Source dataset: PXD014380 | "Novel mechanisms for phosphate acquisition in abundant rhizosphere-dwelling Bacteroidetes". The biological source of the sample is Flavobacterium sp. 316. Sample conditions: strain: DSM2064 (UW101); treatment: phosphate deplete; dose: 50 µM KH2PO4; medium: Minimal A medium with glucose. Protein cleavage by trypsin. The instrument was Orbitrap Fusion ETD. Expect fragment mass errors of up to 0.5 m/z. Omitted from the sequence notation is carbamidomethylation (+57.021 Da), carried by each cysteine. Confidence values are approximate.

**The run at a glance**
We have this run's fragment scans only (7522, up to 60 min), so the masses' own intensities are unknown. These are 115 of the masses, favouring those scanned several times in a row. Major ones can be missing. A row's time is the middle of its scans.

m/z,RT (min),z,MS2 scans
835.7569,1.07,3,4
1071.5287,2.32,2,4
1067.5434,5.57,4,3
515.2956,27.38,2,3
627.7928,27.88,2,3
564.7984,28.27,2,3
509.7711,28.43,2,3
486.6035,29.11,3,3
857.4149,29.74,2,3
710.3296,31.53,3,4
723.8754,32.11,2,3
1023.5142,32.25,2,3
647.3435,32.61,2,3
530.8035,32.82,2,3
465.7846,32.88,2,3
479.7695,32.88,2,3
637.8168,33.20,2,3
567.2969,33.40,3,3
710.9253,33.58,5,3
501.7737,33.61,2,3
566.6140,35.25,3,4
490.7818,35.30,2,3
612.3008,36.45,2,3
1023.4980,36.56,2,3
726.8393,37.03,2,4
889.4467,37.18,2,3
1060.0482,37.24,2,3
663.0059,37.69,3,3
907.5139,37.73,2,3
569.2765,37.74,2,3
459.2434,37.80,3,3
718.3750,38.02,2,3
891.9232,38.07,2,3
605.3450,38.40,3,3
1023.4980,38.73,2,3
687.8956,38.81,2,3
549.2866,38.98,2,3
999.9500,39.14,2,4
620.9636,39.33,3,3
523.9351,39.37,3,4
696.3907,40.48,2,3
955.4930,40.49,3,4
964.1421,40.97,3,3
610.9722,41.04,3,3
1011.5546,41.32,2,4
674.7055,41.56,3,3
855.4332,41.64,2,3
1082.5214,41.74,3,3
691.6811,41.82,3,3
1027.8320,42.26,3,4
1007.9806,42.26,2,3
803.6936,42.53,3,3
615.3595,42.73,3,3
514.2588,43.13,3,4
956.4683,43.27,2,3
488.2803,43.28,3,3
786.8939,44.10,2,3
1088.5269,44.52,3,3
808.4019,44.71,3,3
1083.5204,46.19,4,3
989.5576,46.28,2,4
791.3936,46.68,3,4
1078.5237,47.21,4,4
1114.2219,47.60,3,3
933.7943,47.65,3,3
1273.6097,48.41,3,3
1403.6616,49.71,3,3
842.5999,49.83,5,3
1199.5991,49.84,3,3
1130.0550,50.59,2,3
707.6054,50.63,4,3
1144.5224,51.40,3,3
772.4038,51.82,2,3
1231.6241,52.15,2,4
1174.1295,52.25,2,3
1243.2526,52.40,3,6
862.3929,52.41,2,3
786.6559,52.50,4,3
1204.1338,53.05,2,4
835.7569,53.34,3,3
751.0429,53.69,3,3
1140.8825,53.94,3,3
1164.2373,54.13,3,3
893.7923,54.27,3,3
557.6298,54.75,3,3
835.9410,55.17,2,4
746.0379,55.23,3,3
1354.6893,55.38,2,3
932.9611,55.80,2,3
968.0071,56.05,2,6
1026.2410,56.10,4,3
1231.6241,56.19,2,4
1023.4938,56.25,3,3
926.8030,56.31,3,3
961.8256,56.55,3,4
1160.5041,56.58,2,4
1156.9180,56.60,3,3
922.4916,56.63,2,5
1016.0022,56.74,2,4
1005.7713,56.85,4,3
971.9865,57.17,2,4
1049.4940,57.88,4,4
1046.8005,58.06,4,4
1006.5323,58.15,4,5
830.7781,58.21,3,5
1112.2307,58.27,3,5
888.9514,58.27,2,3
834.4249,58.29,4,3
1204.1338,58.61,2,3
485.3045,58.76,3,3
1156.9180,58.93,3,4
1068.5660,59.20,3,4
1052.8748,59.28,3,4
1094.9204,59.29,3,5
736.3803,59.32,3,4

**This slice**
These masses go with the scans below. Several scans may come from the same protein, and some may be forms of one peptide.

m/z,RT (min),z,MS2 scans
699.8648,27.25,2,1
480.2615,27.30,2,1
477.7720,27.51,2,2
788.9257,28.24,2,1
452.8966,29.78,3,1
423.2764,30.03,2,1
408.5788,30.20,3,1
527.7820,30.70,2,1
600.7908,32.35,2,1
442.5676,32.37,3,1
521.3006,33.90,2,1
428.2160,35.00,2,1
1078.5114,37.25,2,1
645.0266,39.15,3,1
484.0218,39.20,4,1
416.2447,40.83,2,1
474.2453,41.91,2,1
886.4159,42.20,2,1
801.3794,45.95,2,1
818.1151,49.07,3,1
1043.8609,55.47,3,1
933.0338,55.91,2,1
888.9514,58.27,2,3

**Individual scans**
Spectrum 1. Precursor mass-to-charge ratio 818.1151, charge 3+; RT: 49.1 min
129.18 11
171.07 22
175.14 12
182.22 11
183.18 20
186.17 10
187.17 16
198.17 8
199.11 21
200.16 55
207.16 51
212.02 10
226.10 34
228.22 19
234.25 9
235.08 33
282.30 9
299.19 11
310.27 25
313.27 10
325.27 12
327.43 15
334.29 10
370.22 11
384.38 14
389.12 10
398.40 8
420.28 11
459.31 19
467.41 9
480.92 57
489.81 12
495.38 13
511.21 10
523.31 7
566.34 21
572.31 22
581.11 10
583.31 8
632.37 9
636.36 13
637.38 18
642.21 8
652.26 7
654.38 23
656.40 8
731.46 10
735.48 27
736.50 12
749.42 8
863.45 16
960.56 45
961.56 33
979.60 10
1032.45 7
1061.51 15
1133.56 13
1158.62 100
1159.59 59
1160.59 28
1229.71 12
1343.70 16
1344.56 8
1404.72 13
Ion assignments: nothing assigned
Proposed sequence: unidentified

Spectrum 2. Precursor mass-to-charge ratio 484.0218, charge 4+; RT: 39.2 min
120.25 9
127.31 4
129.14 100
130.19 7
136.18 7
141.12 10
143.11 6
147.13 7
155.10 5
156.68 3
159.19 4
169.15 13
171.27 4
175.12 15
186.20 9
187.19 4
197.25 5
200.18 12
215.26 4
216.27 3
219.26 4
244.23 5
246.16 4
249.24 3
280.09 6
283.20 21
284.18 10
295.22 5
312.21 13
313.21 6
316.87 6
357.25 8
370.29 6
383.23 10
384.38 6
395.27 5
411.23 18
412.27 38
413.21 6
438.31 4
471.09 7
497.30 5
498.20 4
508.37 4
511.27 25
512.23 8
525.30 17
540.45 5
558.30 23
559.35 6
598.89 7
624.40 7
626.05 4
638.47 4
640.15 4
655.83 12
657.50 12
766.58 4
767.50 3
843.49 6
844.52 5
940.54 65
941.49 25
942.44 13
Ion assignments: nothing assigned
Proposed sequence: unassigned

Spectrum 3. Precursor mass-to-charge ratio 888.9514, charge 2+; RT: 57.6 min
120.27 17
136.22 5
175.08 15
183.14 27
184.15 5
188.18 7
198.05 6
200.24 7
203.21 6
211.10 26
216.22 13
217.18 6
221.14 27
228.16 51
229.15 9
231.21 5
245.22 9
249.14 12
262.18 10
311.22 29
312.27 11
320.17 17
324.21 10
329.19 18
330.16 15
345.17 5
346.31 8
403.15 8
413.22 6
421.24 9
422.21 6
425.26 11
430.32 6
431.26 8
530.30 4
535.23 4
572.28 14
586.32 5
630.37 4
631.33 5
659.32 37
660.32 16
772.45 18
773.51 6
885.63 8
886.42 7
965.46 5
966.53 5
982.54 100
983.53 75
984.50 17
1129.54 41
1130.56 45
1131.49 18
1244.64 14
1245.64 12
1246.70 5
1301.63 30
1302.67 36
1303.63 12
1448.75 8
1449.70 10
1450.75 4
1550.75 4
Ion assignments: nothing assigned
Proposed sequence: none found

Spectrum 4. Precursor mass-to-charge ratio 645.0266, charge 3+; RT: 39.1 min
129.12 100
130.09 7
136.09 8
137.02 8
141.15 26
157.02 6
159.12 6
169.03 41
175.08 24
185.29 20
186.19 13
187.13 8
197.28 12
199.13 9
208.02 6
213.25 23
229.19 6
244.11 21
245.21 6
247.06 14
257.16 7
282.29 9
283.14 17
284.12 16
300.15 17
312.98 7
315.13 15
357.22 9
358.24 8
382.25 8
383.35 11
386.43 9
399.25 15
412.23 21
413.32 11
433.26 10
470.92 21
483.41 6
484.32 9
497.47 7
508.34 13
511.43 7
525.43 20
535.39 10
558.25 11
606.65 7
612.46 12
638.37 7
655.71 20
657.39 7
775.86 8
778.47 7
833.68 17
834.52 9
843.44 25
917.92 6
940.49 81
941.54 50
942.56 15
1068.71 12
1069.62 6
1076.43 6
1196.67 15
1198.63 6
Ion assignments: nothing assigned
Proposed sequence: unidentified

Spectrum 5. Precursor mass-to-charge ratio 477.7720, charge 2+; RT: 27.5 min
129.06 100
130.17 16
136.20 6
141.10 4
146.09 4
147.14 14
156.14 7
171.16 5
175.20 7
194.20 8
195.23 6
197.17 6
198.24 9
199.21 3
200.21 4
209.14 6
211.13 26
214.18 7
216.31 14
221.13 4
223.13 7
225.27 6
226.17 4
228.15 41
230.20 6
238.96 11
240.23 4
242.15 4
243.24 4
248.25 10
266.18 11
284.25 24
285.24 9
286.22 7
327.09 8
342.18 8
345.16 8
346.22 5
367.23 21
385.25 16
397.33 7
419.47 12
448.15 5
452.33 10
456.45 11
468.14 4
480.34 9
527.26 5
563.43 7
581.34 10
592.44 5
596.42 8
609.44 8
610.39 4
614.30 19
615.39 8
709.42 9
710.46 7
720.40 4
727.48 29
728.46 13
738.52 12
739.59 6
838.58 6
Ion assignments: 129.06 is y1-H2O, 228.15 is b2, 727.48 is y7, 211.13 is b2-NH3, 367.23 is y3-H2O, 614.30 is y6, 385.25 is y3, 147.14 is y1, 728.46 is y7 13C, 248.25 is y2, 709.42 is y7-H2O, 615.39 is y6 13C, 596.42 is y6-H2O, 230.20 is y2-H2O, 527.26 is y5, 200.21 is a2
Proposed sequence: VQLSAAHTK
Reliability: firm
From: 2-amino-3-ketobutyrate coenzyme A ligase (kbl, A0A246GEH1, Flavobacterium columnare)

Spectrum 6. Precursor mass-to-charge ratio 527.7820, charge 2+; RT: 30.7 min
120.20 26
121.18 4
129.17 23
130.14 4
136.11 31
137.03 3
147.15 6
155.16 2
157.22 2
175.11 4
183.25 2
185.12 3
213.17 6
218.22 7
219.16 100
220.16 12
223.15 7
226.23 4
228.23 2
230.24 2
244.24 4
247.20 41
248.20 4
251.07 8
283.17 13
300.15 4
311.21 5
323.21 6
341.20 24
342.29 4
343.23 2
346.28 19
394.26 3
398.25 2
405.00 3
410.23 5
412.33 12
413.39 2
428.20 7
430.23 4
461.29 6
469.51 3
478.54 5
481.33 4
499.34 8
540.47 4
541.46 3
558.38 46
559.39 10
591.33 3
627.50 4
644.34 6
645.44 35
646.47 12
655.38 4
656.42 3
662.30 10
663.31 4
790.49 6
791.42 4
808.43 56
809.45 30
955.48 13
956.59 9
Ion assignments: 219.16 is a2, 808.43 is y7, 558.38 is y5, 247.20 is b2, 645.44 is y6, 136.11 is imm Y, 809.45 is y7 13C, 120.20 is imm F, 129.17 is y1-H2O, 346.28 is y3, 955.48 is y8, 646.47 is y6 13C, 559.39 is y5 13C, 956.59 is y8 13C, 218.22 is y2, 790.49 is y7-H2O, 461.29 is y4, 323.21 is y6^2, 147.15 is y1, 410.23 is b3
Proposed sequence: VFYSPDKAK
Reliability: firm
From: Oxidoreductase (SAMN02927916_2770, A0ABY0LTZ2, Flavobacterium anhuiense)

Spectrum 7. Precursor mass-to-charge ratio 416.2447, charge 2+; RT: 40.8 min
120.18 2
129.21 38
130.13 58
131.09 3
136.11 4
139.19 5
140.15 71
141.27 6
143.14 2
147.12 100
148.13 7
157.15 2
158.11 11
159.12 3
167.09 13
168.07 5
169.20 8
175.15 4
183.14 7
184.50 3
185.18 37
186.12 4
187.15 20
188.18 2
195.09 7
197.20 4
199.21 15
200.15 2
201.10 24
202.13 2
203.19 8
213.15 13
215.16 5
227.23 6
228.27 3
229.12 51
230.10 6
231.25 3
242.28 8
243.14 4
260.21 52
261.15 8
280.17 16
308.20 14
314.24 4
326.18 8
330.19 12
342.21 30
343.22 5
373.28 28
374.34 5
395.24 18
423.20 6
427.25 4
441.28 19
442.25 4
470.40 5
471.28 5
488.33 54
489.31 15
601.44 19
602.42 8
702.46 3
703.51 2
Ion assignments: 147.12 is y1, 130.13 is y1-NH3, 488.33 is y4, 260.21 is y2, 373.28 is y3, 601.44 is y5, 441.28 is b4-H2O, 489.31 is y4 13C, 213.15 is b2-H2O, 326.18 is b3-H2O, 203.19 is a2, 242.28 is y2-H2O, 602.42 is y5 13C, 374.34 is y3 13C, 471.28 is y4-NH3, 470.40 is y4-H2O, 442.25 is b4-H2O 13C, 702.46 is y6
Proposed sequence: ETLDLIK
Reliability: good
From: Enoyl-[acyl-carrier-protein] reductase [NADH] (fabV, A0AAC9D6F0, Flavobacterium anhuiense)

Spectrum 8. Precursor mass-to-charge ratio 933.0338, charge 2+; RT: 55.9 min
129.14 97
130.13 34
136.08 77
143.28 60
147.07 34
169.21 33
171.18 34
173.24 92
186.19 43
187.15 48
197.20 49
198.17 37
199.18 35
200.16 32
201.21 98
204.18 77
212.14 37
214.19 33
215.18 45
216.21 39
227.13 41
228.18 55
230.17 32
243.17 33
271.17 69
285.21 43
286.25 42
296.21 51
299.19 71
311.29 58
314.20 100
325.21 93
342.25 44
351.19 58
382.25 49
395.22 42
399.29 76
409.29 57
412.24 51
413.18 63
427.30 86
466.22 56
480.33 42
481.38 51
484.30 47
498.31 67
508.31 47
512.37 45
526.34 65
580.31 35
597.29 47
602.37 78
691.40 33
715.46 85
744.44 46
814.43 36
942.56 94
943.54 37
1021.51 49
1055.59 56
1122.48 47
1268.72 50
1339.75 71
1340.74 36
Ion assignments: 129.14 is b2, 942.56 is y10, 427.30 is b6, 715.46 is y7, 602.37 is y6, 204.18 is y2, 299.19 is b4, 1339.75 is y15, 526.34 is b7, 409.29 is b6-H2O, 1055.59 is y11, 1268.72 is y14, 508.31 is b7-H2O, 597.29 is b8, 186.19 is b3 or y2-H2O, 943.54 is y10 13C, 1340.74 is y15 13C, 147.07 is y1
Proposed sequence: GAGIGAVAGGVIGGILGNNLGK
Reliability: firm
From: Outer membrane protein OmpA (SAMN02927916_3701, A0ABY0M434, Flavobacterium anhuiense)

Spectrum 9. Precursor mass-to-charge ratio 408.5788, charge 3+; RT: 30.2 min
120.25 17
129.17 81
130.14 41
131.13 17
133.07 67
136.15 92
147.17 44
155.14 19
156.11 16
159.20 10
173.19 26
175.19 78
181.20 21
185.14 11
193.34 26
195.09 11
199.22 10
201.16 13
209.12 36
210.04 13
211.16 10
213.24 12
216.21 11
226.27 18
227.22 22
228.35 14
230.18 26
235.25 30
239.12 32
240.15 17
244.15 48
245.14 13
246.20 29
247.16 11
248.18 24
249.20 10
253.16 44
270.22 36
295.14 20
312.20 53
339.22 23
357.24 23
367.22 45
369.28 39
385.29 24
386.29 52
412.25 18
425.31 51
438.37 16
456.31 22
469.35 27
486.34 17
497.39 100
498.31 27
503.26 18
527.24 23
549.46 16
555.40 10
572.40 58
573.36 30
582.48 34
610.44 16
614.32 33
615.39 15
Compared with scan 5, the neutral mass is about 269.19 Da heavier. The peaks in common include scan 5's y1, y2, y5 and y6. Shifted by that mass: scan 5's b2 to 497.39 (b4 here).
Ion assignments: 497.39 is b4, 147.17 is y1, 369.28 is b3, 270.22 is b2, 614.32 is y6, 498.31 is b4 13C, 230.18 is y2-H2O, 248.18 is y2, 527.24 is y5, 456.31 is y4, 610.44 is b5, 615.39 is y6 13C, 185.14 is b3^2
Proposed sequence: IRVQLSAAHTK
Reliability: firm
From: 2-amino-3-ketobutyrate coenzyme A ligase (kbl, A0A246GEH1, Flavobacterium columnare)

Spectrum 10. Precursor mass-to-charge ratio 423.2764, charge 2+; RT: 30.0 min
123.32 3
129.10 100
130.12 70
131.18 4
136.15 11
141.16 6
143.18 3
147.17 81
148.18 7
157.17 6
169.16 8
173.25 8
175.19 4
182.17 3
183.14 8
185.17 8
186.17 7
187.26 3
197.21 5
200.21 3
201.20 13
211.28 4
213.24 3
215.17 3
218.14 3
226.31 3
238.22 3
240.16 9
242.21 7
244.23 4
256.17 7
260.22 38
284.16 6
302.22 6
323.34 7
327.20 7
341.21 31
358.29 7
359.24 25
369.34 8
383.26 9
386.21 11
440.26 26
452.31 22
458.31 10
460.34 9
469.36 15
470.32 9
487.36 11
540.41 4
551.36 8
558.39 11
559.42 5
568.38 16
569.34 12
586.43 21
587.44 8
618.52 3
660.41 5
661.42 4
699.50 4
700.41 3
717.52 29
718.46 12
Ion assignments: 129.10 is y1-H2O, 147.17 is y1, 260.22 is y2, 341.21 is y3-H2O, 717.52 is y7, 359.24 is y3 or y7^2, 586.43 is b6, 568.38 is b6-H2O, 469.36 is b5-H2O, 718.46 is y7 13C, 558.39 is a6, 487.36 is b5, 386.21 is b4, 460.34 is y4, 169.16 is b2-NH3, 369.34 is b4-NH3, 587.44 is b6 13C, 358.29 is a4, 256.17 is b3-NH3, 186.17 is b2, 242.21 is y2-H2O, 660.41 is y6
Proposed sequence: KGSLTVLK
Reliability: tentative
Could also be: KGSITVIK [tentative]
From: Gliding motility-associated C-terminal domain-containing protein (BWK62_12640, A0A246G8G2, Flavobacterium columnare)

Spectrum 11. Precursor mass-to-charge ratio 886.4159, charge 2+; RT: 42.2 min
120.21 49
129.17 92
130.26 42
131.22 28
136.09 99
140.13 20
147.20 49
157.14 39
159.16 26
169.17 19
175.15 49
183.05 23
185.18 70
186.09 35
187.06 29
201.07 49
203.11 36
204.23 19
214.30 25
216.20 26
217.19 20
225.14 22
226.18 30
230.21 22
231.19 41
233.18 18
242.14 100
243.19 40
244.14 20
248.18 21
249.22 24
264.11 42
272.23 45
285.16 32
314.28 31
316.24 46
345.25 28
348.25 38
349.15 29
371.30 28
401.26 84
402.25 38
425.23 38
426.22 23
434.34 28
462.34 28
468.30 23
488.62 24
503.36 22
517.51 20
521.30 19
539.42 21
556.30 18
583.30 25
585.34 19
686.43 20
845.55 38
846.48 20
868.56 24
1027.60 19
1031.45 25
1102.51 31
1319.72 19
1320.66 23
Ion assignments: 242.14 is b2, 401.26 is y3, 175.15 is y1, 157.14 is y1-H2O, 845.55 is y7, 1102.51 is y9, 159.16 is imm W, 1031.45 is y8, 214.30 is a2, 225.14 is b2-NH3, 846.48 is y7 13C
Proposed sequence: IQLAEDAWNSQDPER
Reliability: good
From: DUF1348 multi-domain protein (NU08_2338, A0A444VZ21, Flavobacterium anhuiense)

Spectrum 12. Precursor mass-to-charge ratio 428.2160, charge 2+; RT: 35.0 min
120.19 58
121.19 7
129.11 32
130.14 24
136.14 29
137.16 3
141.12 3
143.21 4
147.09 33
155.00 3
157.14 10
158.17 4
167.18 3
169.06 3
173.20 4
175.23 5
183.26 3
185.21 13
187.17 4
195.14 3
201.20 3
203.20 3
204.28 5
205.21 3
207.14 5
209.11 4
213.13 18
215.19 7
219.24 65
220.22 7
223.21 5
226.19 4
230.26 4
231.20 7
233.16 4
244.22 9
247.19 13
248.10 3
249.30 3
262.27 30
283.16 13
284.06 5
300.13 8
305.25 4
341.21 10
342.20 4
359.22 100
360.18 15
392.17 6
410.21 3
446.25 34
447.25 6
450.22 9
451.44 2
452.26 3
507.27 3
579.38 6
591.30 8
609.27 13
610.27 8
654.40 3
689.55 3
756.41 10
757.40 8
Relative to scan 6, this peptide measures about 199.13 Da lighter. Shared peaks include that scan's b2, b3 and y1. Shifted by that mass: that scan's y4 to 262.27 (y2 here), y5 to 359.22 (y3 here), y6 to 446.25 (y4 here), y7 to 609.27 (y5 here), y8 to 756.41 (y6 here).
Ion assignments: 359.22 is y3, 219.24 is a2, 120.19 is imm F, 446.25 is y4, 147.09 is y1, 129.11 is y1-H2O, 262.27 is y2, 136.14 is imm Y, 360.18 is y3 13C, 609.27 is y5, 247.19 is b2, 756.41 is y6, 341.21 is y3-H2O, 244.22 is y2-H2O, 591.30 is y5-H2O, 447.25 is y4 13C, 392.17 is b3-H2O, 410.21 is b3
Proposed sequence: VFYSPDK
Reliability: firm
From: Oxidoreductase (SAMN02927916_2770, A0ABY0LTZ2, Flavobacterium anhuiense)

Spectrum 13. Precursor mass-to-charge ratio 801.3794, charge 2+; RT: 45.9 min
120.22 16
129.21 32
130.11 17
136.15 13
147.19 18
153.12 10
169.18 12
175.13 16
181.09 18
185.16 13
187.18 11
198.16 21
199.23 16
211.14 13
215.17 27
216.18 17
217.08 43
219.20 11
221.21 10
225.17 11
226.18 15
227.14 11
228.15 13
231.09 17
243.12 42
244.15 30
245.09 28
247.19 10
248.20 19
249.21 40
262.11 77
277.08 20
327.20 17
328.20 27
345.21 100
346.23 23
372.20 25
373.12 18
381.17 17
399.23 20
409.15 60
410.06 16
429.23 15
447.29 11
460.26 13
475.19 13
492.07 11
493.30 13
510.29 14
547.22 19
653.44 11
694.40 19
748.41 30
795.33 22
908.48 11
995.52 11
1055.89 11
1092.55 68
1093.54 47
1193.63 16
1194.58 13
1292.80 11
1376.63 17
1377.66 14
Ion assignments: nothing assigned
Proposed sequence: none found

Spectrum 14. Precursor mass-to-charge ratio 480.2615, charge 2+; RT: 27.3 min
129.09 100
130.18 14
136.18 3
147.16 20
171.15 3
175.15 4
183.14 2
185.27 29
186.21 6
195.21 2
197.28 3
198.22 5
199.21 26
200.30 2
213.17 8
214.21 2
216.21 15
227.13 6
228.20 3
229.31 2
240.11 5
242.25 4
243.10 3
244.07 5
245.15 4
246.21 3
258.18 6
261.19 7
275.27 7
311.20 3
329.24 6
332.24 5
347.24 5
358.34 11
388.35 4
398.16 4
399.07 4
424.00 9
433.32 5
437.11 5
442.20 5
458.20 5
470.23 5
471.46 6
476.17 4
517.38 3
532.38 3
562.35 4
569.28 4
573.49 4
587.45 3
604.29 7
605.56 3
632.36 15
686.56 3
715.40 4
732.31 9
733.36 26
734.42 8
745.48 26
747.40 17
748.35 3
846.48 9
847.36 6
Ion assignments: 129.09 is y1-H2O, 185.27 is a2, 147.16 is y1, 747.40 is y7, 846.48 is y8, 424.00 is y8^2, 213.17 is b2, 261.19 is y2, 847.36 is y8 13C, 433.32 is y4, 332.24 is y3, 562.35 is y5, 748.35 is y7 13C, 195.21 is b2-H2O
Proposed sequence: LVANETANK
Reliability: firm
From: Soluble aldose sugar dehydrogenase YliI (yliI_2, A0AAC9GK20, Flavobacterium anhuiense)

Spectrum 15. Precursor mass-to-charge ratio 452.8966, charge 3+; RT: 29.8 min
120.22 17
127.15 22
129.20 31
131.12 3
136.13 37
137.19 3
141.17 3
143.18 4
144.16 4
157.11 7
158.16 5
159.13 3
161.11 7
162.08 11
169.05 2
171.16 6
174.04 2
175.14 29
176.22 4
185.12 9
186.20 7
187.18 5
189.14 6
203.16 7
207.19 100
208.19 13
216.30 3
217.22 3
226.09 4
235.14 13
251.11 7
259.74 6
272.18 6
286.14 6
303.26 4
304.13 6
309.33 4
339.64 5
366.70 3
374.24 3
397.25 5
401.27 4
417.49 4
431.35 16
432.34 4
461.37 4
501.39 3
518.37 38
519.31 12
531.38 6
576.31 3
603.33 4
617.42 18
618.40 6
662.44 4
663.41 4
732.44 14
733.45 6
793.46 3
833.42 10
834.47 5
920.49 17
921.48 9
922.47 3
Ion assignments: 207.19 is a2, 518.37 is y5, 175.14 is y1, 617.42 is y6, 920.49 is y9, 120.22 is imm F, 431.35 is y4, 732.44 is y7, 235.14 is b2, 519.31 is y5 13C, 833.42 is y8, 921.48 is y9 13C, 157.11 is y1-H2O, 733.45 is y7 13C, 618.40 is y6 13C, 259.74 is y5^2, 834.47 is y8 13C, 432.34 is y4 13C, 303.26 is y2, 309.33 is y6^2, 374.24 is y3, 366.70 is y7^2
Proposed sequence: SFTTSTDVSGAKR
Reliability: firm
From: LVIVD repeat protein (NU08_2333, A0A444VYU0, Flavobacterium anhuiense)

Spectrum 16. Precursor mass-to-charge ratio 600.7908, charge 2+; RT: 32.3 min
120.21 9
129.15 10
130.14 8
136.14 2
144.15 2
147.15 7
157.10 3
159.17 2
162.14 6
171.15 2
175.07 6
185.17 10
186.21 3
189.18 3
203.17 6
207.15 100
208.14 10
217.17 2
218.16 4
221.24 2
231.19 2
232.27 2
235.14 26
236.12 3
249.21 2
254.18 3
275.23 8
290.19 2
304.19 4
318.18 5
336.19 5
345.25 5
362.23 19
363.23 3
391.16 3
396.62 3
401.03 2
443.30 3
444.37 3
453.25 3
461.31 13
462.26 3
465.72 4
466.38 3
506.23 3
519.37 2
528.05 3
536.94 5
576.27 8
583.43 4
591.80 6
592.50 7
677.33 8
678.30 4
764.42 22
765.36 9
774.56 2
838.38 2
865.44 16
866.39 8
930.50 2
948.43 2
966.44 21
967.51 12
Relative to scan 15, this peptide measures about 156.10 Da lighter. Recurring here: scan 15's b2. Moved by the same mass: that scan's y2 to 147.15 (y1 here), y3 to 218.16 (y2 here), y4 to 275.23 (y3 here), y5 to 362.23 (y4 here), y6 to 461.31 (y5 here).
Ion assignments: 207.15 is a2, 235.14 is b2, 764.42 is y8, 966.44 is y10, 362.23 is y4, 865.44 is y9, 461.31 is y5, 967.51 is y10 13C, 129.15 is y1-H2O, 120.21 is imm F, 765.36 is y8 13C, 677.33 is y7, 576.27 is y6, 275.23 is y3, 866.39 is y9 13C, 147.15 is y1, 591.80 is prec-H2O^2, 345.25 is y4-NH3, 336.19 is b3, 318.18 is b3-H2O, 678.30 is y7 13C, 218.16 is y2, 444.37 is y5-NH3, 462.26 is y5 13C, 443.30 is y5-H2O, 506.23 is b5-H2O, 363.23 is y4 13C, 217.17 is b2-H2O
Proposed sequence: SFTTSTDVSGAK
Reliability: firm
From: LVIVD repeat protein (NU08_2333, A0A444VYU0, Flavobacterium anhuiense)

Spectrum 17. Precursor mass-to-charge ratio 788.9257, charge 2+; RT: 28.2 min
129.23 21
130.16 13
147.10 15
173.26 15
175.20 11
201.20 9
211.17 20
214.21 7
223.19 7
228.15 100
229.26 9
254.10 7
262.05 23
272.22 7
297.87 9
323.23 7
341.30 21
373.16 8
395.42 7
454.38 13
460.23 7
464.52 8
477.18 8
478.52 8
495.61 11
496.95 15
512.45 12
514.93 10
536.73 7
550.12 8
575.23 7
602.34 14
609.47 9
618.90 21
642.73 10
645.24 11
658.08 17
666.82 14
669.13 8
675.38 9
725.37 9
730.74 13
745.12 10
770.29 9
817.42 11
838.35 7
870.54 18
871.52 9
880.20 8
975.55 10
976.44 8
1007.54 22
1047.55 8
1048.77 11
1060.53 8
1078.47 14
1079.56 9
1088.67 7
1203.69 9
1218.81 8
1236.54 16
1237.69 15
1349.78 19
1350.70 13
Compared with scan 5, this peptide measures about 622.31 Da heavier. Shared peaks include that scan's b2 and y1. Moved by the same mass: scan 5's y2 to 870.54 (y7 here), y3 to 1007.54 (y8 here), y6 to 1236.54 (y11 here), y7 to 1349.78 (y12 here).
Ion assignments: 228.15 is b2, 262.05 is y2, 1007.54 is y8, 618.90 is y11^2, 129.23 is y1-H2O, 341.30 is b3, 211.17 is b2-NH3, 1349.78 is y12, 870.54 is y7, 1236.54 is y11, 147.10 is y1, 1237.69 is y11 13C, 1078.47 is y9, 1350.70 is y12 13C, 512.45 is y4, 675.38 is y12^2, 1079.56 is y9 13C, 871.52 is y7 13C, 1060.53 is y9-H2O, 1218.81 is y11-H2O, 1047.55 is b10-H2O, 575.23 is y10^2, 323.23 is b3-H2O
Proposed sequence: VQLSAAHTKEHLDK
Reliability: firm
From: 2-amino-3-ketobutyrate coenzyme A ligase (kbl, A0A246GEH1, Flavobacterium columnare)

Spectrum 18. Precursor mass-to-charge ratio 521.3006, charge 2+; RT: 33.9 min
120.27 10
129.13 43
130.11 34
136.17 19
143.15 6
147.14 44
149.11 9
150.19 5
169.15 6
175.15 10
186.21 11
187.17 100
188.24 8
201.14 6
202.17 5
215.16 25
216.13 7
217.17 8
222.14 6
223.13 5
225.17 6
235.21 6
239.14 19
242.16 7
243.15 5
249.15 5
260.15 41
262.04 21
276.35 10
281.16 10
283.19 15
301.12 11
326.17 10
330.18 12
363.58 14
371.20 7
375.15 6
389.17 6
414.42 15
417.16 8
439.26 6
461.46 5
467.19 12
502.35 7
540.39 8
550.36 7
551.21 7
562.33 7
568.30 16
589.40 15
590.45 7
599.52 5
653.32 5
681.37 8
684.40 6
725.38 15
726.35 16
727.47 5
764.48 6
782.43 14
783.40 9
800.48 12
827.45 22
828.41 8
Ion assignments: 187.17 is a2, 147.14 is y1, 129.13 is y1-H2O, 260.15 is y2, 215.16 is b2, 827.45 is y7, 726.35 is y6, 414.42 is y7^2, 589.40 is y5, 782.43 is b7, 783.40 is b7 13C, 540.39 is b5, 828.41 is y7 13C, 371.20 is y3-H2O, 590.45 is y5 13C, 502.35 is y4, 242.16 is y2-H2O, 389.17 is y3, 764.48 is b7-H2O, 727.47 is y6 13C, 653.32 is b6
Proposed sequence: TLTHSIEIK
Reliability: firm
From: OsmC family protein (NU08_4445, A0A444VSV7, Flavobacterium anhuiense)

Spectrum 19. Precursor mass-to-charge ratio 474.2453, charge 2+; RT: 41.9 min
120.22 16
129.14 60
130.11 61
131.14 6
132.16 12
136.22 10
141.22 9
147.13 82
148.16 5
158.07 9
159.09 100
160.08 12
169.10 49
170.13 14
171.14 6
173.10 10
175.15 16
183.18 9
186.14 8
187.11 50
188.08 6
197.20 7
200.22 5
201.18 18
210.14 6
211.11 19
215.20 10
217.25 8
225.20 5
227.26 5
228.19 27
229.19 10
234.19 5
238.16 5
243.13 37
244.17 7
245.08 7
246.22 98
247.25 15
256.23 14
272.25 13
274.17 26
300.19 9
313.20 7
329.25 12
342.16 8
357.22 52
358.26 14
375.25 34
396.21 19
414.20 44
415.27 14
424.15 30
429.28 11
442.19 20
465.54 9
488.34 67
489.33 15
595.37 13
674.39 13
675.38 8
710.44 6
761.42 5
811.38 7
Ion assignments: 246.22 is y2, 147.13 is y1, 488.34 is y4, 130.11 is y1-NH3, 129.14 is y1-H2O, 357.22 is y3-H2O, 187.11 is b2, 169.10 is b2-H2O, 375.25 is y3, 228.19 is y2-H2O, 274.17 is b3, 442.19 is b4-H2O, 489.33 is y4 13C, 674.39 is y5, 465.54 is prec-H2O^2, 761.42 is y6
Proposed sequence: EGSWLEVK
Reliability: firm
From: Dipeptidase E (SAMN02927916_4462, A0ABY0M3N6, Flavobacterium anhuiense)

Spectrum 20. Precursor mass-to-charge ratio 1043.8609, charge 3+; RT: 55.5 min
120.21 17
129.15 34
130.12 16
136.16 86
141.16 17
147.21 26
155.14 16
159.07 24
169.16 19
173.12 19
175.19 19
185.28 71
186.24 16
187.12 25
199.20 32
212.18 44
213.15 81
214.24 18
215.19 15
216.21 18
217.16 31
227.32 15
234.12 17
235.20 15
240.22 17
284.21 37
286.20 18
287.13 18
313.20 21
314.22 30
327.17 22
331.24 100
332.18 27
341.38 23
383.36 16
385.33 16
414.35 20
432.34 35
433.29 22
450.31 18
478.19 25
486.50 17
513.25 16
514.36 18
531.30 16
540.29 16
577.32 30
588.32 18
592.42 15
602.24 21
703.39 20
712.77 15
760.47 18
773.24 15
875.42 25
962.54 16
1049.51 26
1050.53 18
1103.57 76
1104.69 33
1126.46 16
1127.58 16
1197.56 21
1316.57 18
Ion assignments: 331.24 is y3, 136.16 is imm Y, 213.15 is b2, 1103.57 is y10, 185.28 is a2, 284.21 is b3, 432.34 is y4, 129.15 is y1-H2O, 1104.69 is y10 13C, 314.22 is y3-NH3, 147.21 is y1, 159.07 is imm W, 313.20 is y3-H2O, 602.24 is y6 or y11^2, 1316.57 is y24^2, 216.21 is y2-H2O, 234.12 is y2, 120.21 is imm F, 385.33 is b4
Proposed sequence: VLATNPFSYLSAGEPGWHVPEQFGITPSK
Reliability: good
From: Uncharacterized protein (BB050_00569, A0AAC9GGW8, Flavobacterium anhuiense)

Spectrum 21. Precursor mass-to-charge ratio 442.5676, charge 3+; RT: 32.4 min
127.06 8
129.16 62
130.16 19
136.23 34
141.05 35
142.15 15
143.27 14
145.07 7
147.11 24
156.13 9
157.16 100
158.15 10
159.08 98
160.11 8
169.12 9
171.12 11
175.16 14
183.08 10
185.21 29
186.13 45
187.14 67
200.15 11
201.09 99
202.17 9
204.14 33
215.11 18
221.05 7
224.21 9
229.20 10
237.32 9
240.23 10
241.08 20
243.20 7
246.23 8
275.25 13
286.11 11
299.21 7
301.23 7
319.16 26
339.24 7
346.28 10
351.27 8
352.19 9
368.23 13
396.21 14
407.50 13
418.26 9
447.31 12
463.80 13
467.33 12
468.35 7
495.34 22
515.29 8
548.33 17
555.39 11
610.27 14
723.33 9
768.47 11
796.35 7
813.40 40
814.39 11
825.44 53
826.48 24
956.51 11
Ion assignments: 157.16 is a2, 129.16 is y1-H2O, 825.44 is y8, 136.23 is imm Y, 185.21 is b2, 147.11 is y1, 826.48 is y8 13C, 548.33 is y5, 275.25 is y2, 447.31 is y4, 768.47 is y7, 956.51 is y9, 346.28 is y3, 352.19 is b5-H2O, 224.21 is b3-H2O or y4^2, 299.21 is b4
Proposed sequence: ALGGAMGGYTTAKK
Reliability: firm
From: 2-amino-3-ketobutyrate coenzyme A ligase (kbl, A0A246GEH1, Flavobacterium columnare)

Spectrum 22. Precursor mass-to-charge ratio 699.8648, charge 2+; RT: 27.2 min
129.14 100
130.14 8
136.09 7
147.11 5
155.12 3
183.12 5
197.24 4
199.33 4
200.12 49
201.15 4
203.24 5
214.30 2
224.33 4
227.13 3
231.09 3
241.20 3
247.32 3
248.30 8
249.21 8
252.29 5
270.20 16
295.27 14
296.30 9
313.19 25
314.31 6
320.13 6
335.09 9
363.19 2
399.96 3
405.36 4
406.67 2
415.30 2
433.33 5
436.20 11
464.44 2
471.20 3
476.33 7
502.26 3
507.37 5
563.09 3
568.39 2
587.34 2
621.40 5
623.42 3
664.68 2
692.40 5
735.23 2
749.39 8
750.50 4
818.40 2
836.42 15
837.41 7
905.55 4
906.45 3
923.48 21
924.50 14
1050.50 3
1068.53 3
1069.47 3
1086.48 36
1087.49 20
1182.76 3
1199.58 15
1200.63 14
Ion assignments: 129.14 is y1-H2O, 200.12 is b2, 1086.48 is y11, 313.19 is b3, 923.48 is y10, 1087.49 is y11 13C, 1199.58 is y12, 836.42 is y9, 924.50 is y10 13C, 295.27 is b3-H2O, 1200.63 is y12 13C, 436.20 is y4, 335.09 is y3, 749.39 is y8, 248.30 is y2, 837.41 is y9 13C, 476.33 is b4, 136.09 is imm Y, 621.40 is y6, 147.11 is y1, 183.12 is b2-NH3, 507.37 is y5, 692.40 is y7, 1068.53 is y11-H2O, 231.09 is y2-NH3, 818.40 is y9-H2O
Proposed sequence: AKIYSSGANATSTK
Reliability: firm
From: DUF5723 domain-containing protein (SAMN02927916_1698, A0ABY0LKR1, Flavobacterium anhuiense)

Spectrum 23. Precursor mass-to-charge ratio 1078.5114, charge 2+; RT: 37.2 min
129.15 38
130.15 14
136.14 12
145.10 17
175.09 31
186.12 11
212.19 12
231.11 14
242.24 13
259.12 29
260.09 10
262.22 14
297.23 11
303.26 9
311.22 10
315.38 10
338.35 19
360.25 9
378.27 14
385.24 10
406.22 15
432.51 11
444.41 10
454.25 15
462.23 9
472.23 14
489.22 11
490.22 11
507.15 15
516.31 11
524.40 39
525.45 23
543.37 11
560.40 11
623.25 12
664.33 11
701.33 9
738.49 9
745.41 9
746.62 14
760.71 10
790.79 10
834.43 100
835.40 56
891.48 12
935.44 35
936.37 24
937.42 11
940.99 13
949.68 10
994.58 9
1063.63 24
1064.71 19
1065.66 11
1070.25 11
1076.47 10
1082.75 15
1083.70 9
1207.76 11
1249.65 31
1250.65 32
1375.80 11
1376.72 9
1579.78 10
Ion assignments: 834.43 is y6, 835.40 is y6 13C, 524.40 is y3, 935.44 is y7, 175.09 is y1, 1249.65 is y10, 259.12 is b3, 1063.63 is y8, 936.37 is y7 13C, 1064.71 is y8 13C, 145.10 is b2, 507.15 is b5, 406.22 is b4, 746.62 is y12^2, 231.11 is a3, 378.27 is a4, 242.24 is b3-NH3, 136.14 is imm Y, 623.25 is y4, 490.22 is b5-NH3, 489.22 is b5-H2O, 1076.47 is b11-NH3, 949.68 is y16^2
Proposed sequence: SGNFTASNQGEKTPNVWYR
Reliability: firm
From: Soluble aldose sugar dehydrogenase YliI (yliI_2, A0AAC9GK20, Flavobacterium anhuiense)

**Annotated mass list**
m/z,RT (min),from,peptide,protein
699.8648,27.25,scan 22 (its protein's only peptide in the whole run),AKIYSSGANATSTK,DUF5723 domain-containing protein (A0ABY0LKR1) (rests on one peptide)
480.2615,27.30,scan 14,LVANETANK,Soluble aldose sugar dehydrogenase YliI (A0AAC9GK20)
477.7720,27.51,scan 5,VQLSAAHTK,kbl
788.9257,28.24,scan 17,VQLSAAHTKEHLDK,kbl
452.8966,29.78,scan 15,SFTTSTDVSGAKR,LVIVD repeat protein (A0A444VYU0)
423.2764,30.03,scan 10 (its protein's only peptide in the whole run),KGSLTVLK (I or L uncertain),Gliding motility-associated C-terminal domain-containing protein (A0A246G8G2) (rests on one peptide)
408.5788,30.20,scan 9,IRVQLSAAHTK,kbl
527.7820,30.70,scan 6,VFYSPDKAK,Oxidoreductase (A0ABY0LTZ2)
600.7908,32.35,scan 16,SFTTSTDVSGAK,LVIVD repeat protein (A0A444VYU0)
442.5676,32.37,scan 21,ALGGAMGGYTTAKK,kbl
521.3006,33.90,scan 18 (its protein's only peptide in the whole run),TLTHSIEIK,OsmC family protein (A0A444VSV7) (rests on one peptide)
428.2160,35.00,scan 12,VFYSPDK,Oxidoreductase (A0ABY0LTZ2)
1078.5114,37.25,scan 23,SGNFTASNQGEKTPNVWYR,Soluble aldose sugar dehydrogenase YliI (A0AAC9GK20)
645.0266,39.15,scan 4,unassigned,-
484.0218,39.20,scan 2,unassigned,-
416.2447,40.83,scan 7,ETLDLIK,fabV
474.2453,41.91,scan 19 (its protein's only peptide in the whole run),EGSWLEVK,Dipeptidase E (A0ABY0M3N6) (rests on one peptide)
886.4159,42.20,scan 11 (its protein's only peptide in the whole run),IQLAEDAWNSQDPER,DUF1348 multi-domain protein (A0A444VZ21) (rests on one peptide)
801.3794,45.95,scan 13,unassigned,-
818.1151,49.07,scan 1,unassigned,-
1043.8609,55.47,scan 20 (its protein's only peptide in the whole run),VLATNPFSYLSAGEPGWHVPEQFGITPSK,Uncharacterized protein (A0AAC9GGW8) (rests on one peptide)
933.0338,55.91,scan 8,GAGIGAVAGGVIGGILGNNLGK,Outer membrane protein OmpA (A0ABY0M434)
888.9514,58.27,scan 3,unassigned,-

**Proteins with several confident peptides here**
- Scans 5, 9, 17 and 21: 4 peptides of 2-amino-3-ketobutyrate coenzyme A ligase (kbl, A0A246GEH1, Flavobacterium columnare). These scans cover residues 244-257 and 366-381 of its 397 residues.
- Scans 6 and 12: 2 peptides of Oxidoreductase (SAMN02927916_2770, A0ABY0LTZ2, Flavobacterium anhuiense). These scans cover residues 211-219 of its 353 residues.
- Scans 14 and 23: 2 peptides of Soluble aldose sugar dehydrogenase YliI (yliI_2, A0AAC9GK20, Flavobacterium anhuiense). These scans cover residues 221-229 and 526-544 of its 971 residues.
- Scans 15 and 16: 2 peptides of LVIVD repeat protein (NU08_2333, A0A444VYU0, Flavobacterium anhuiense). These scans cover residues 286-298 of its 556 residues.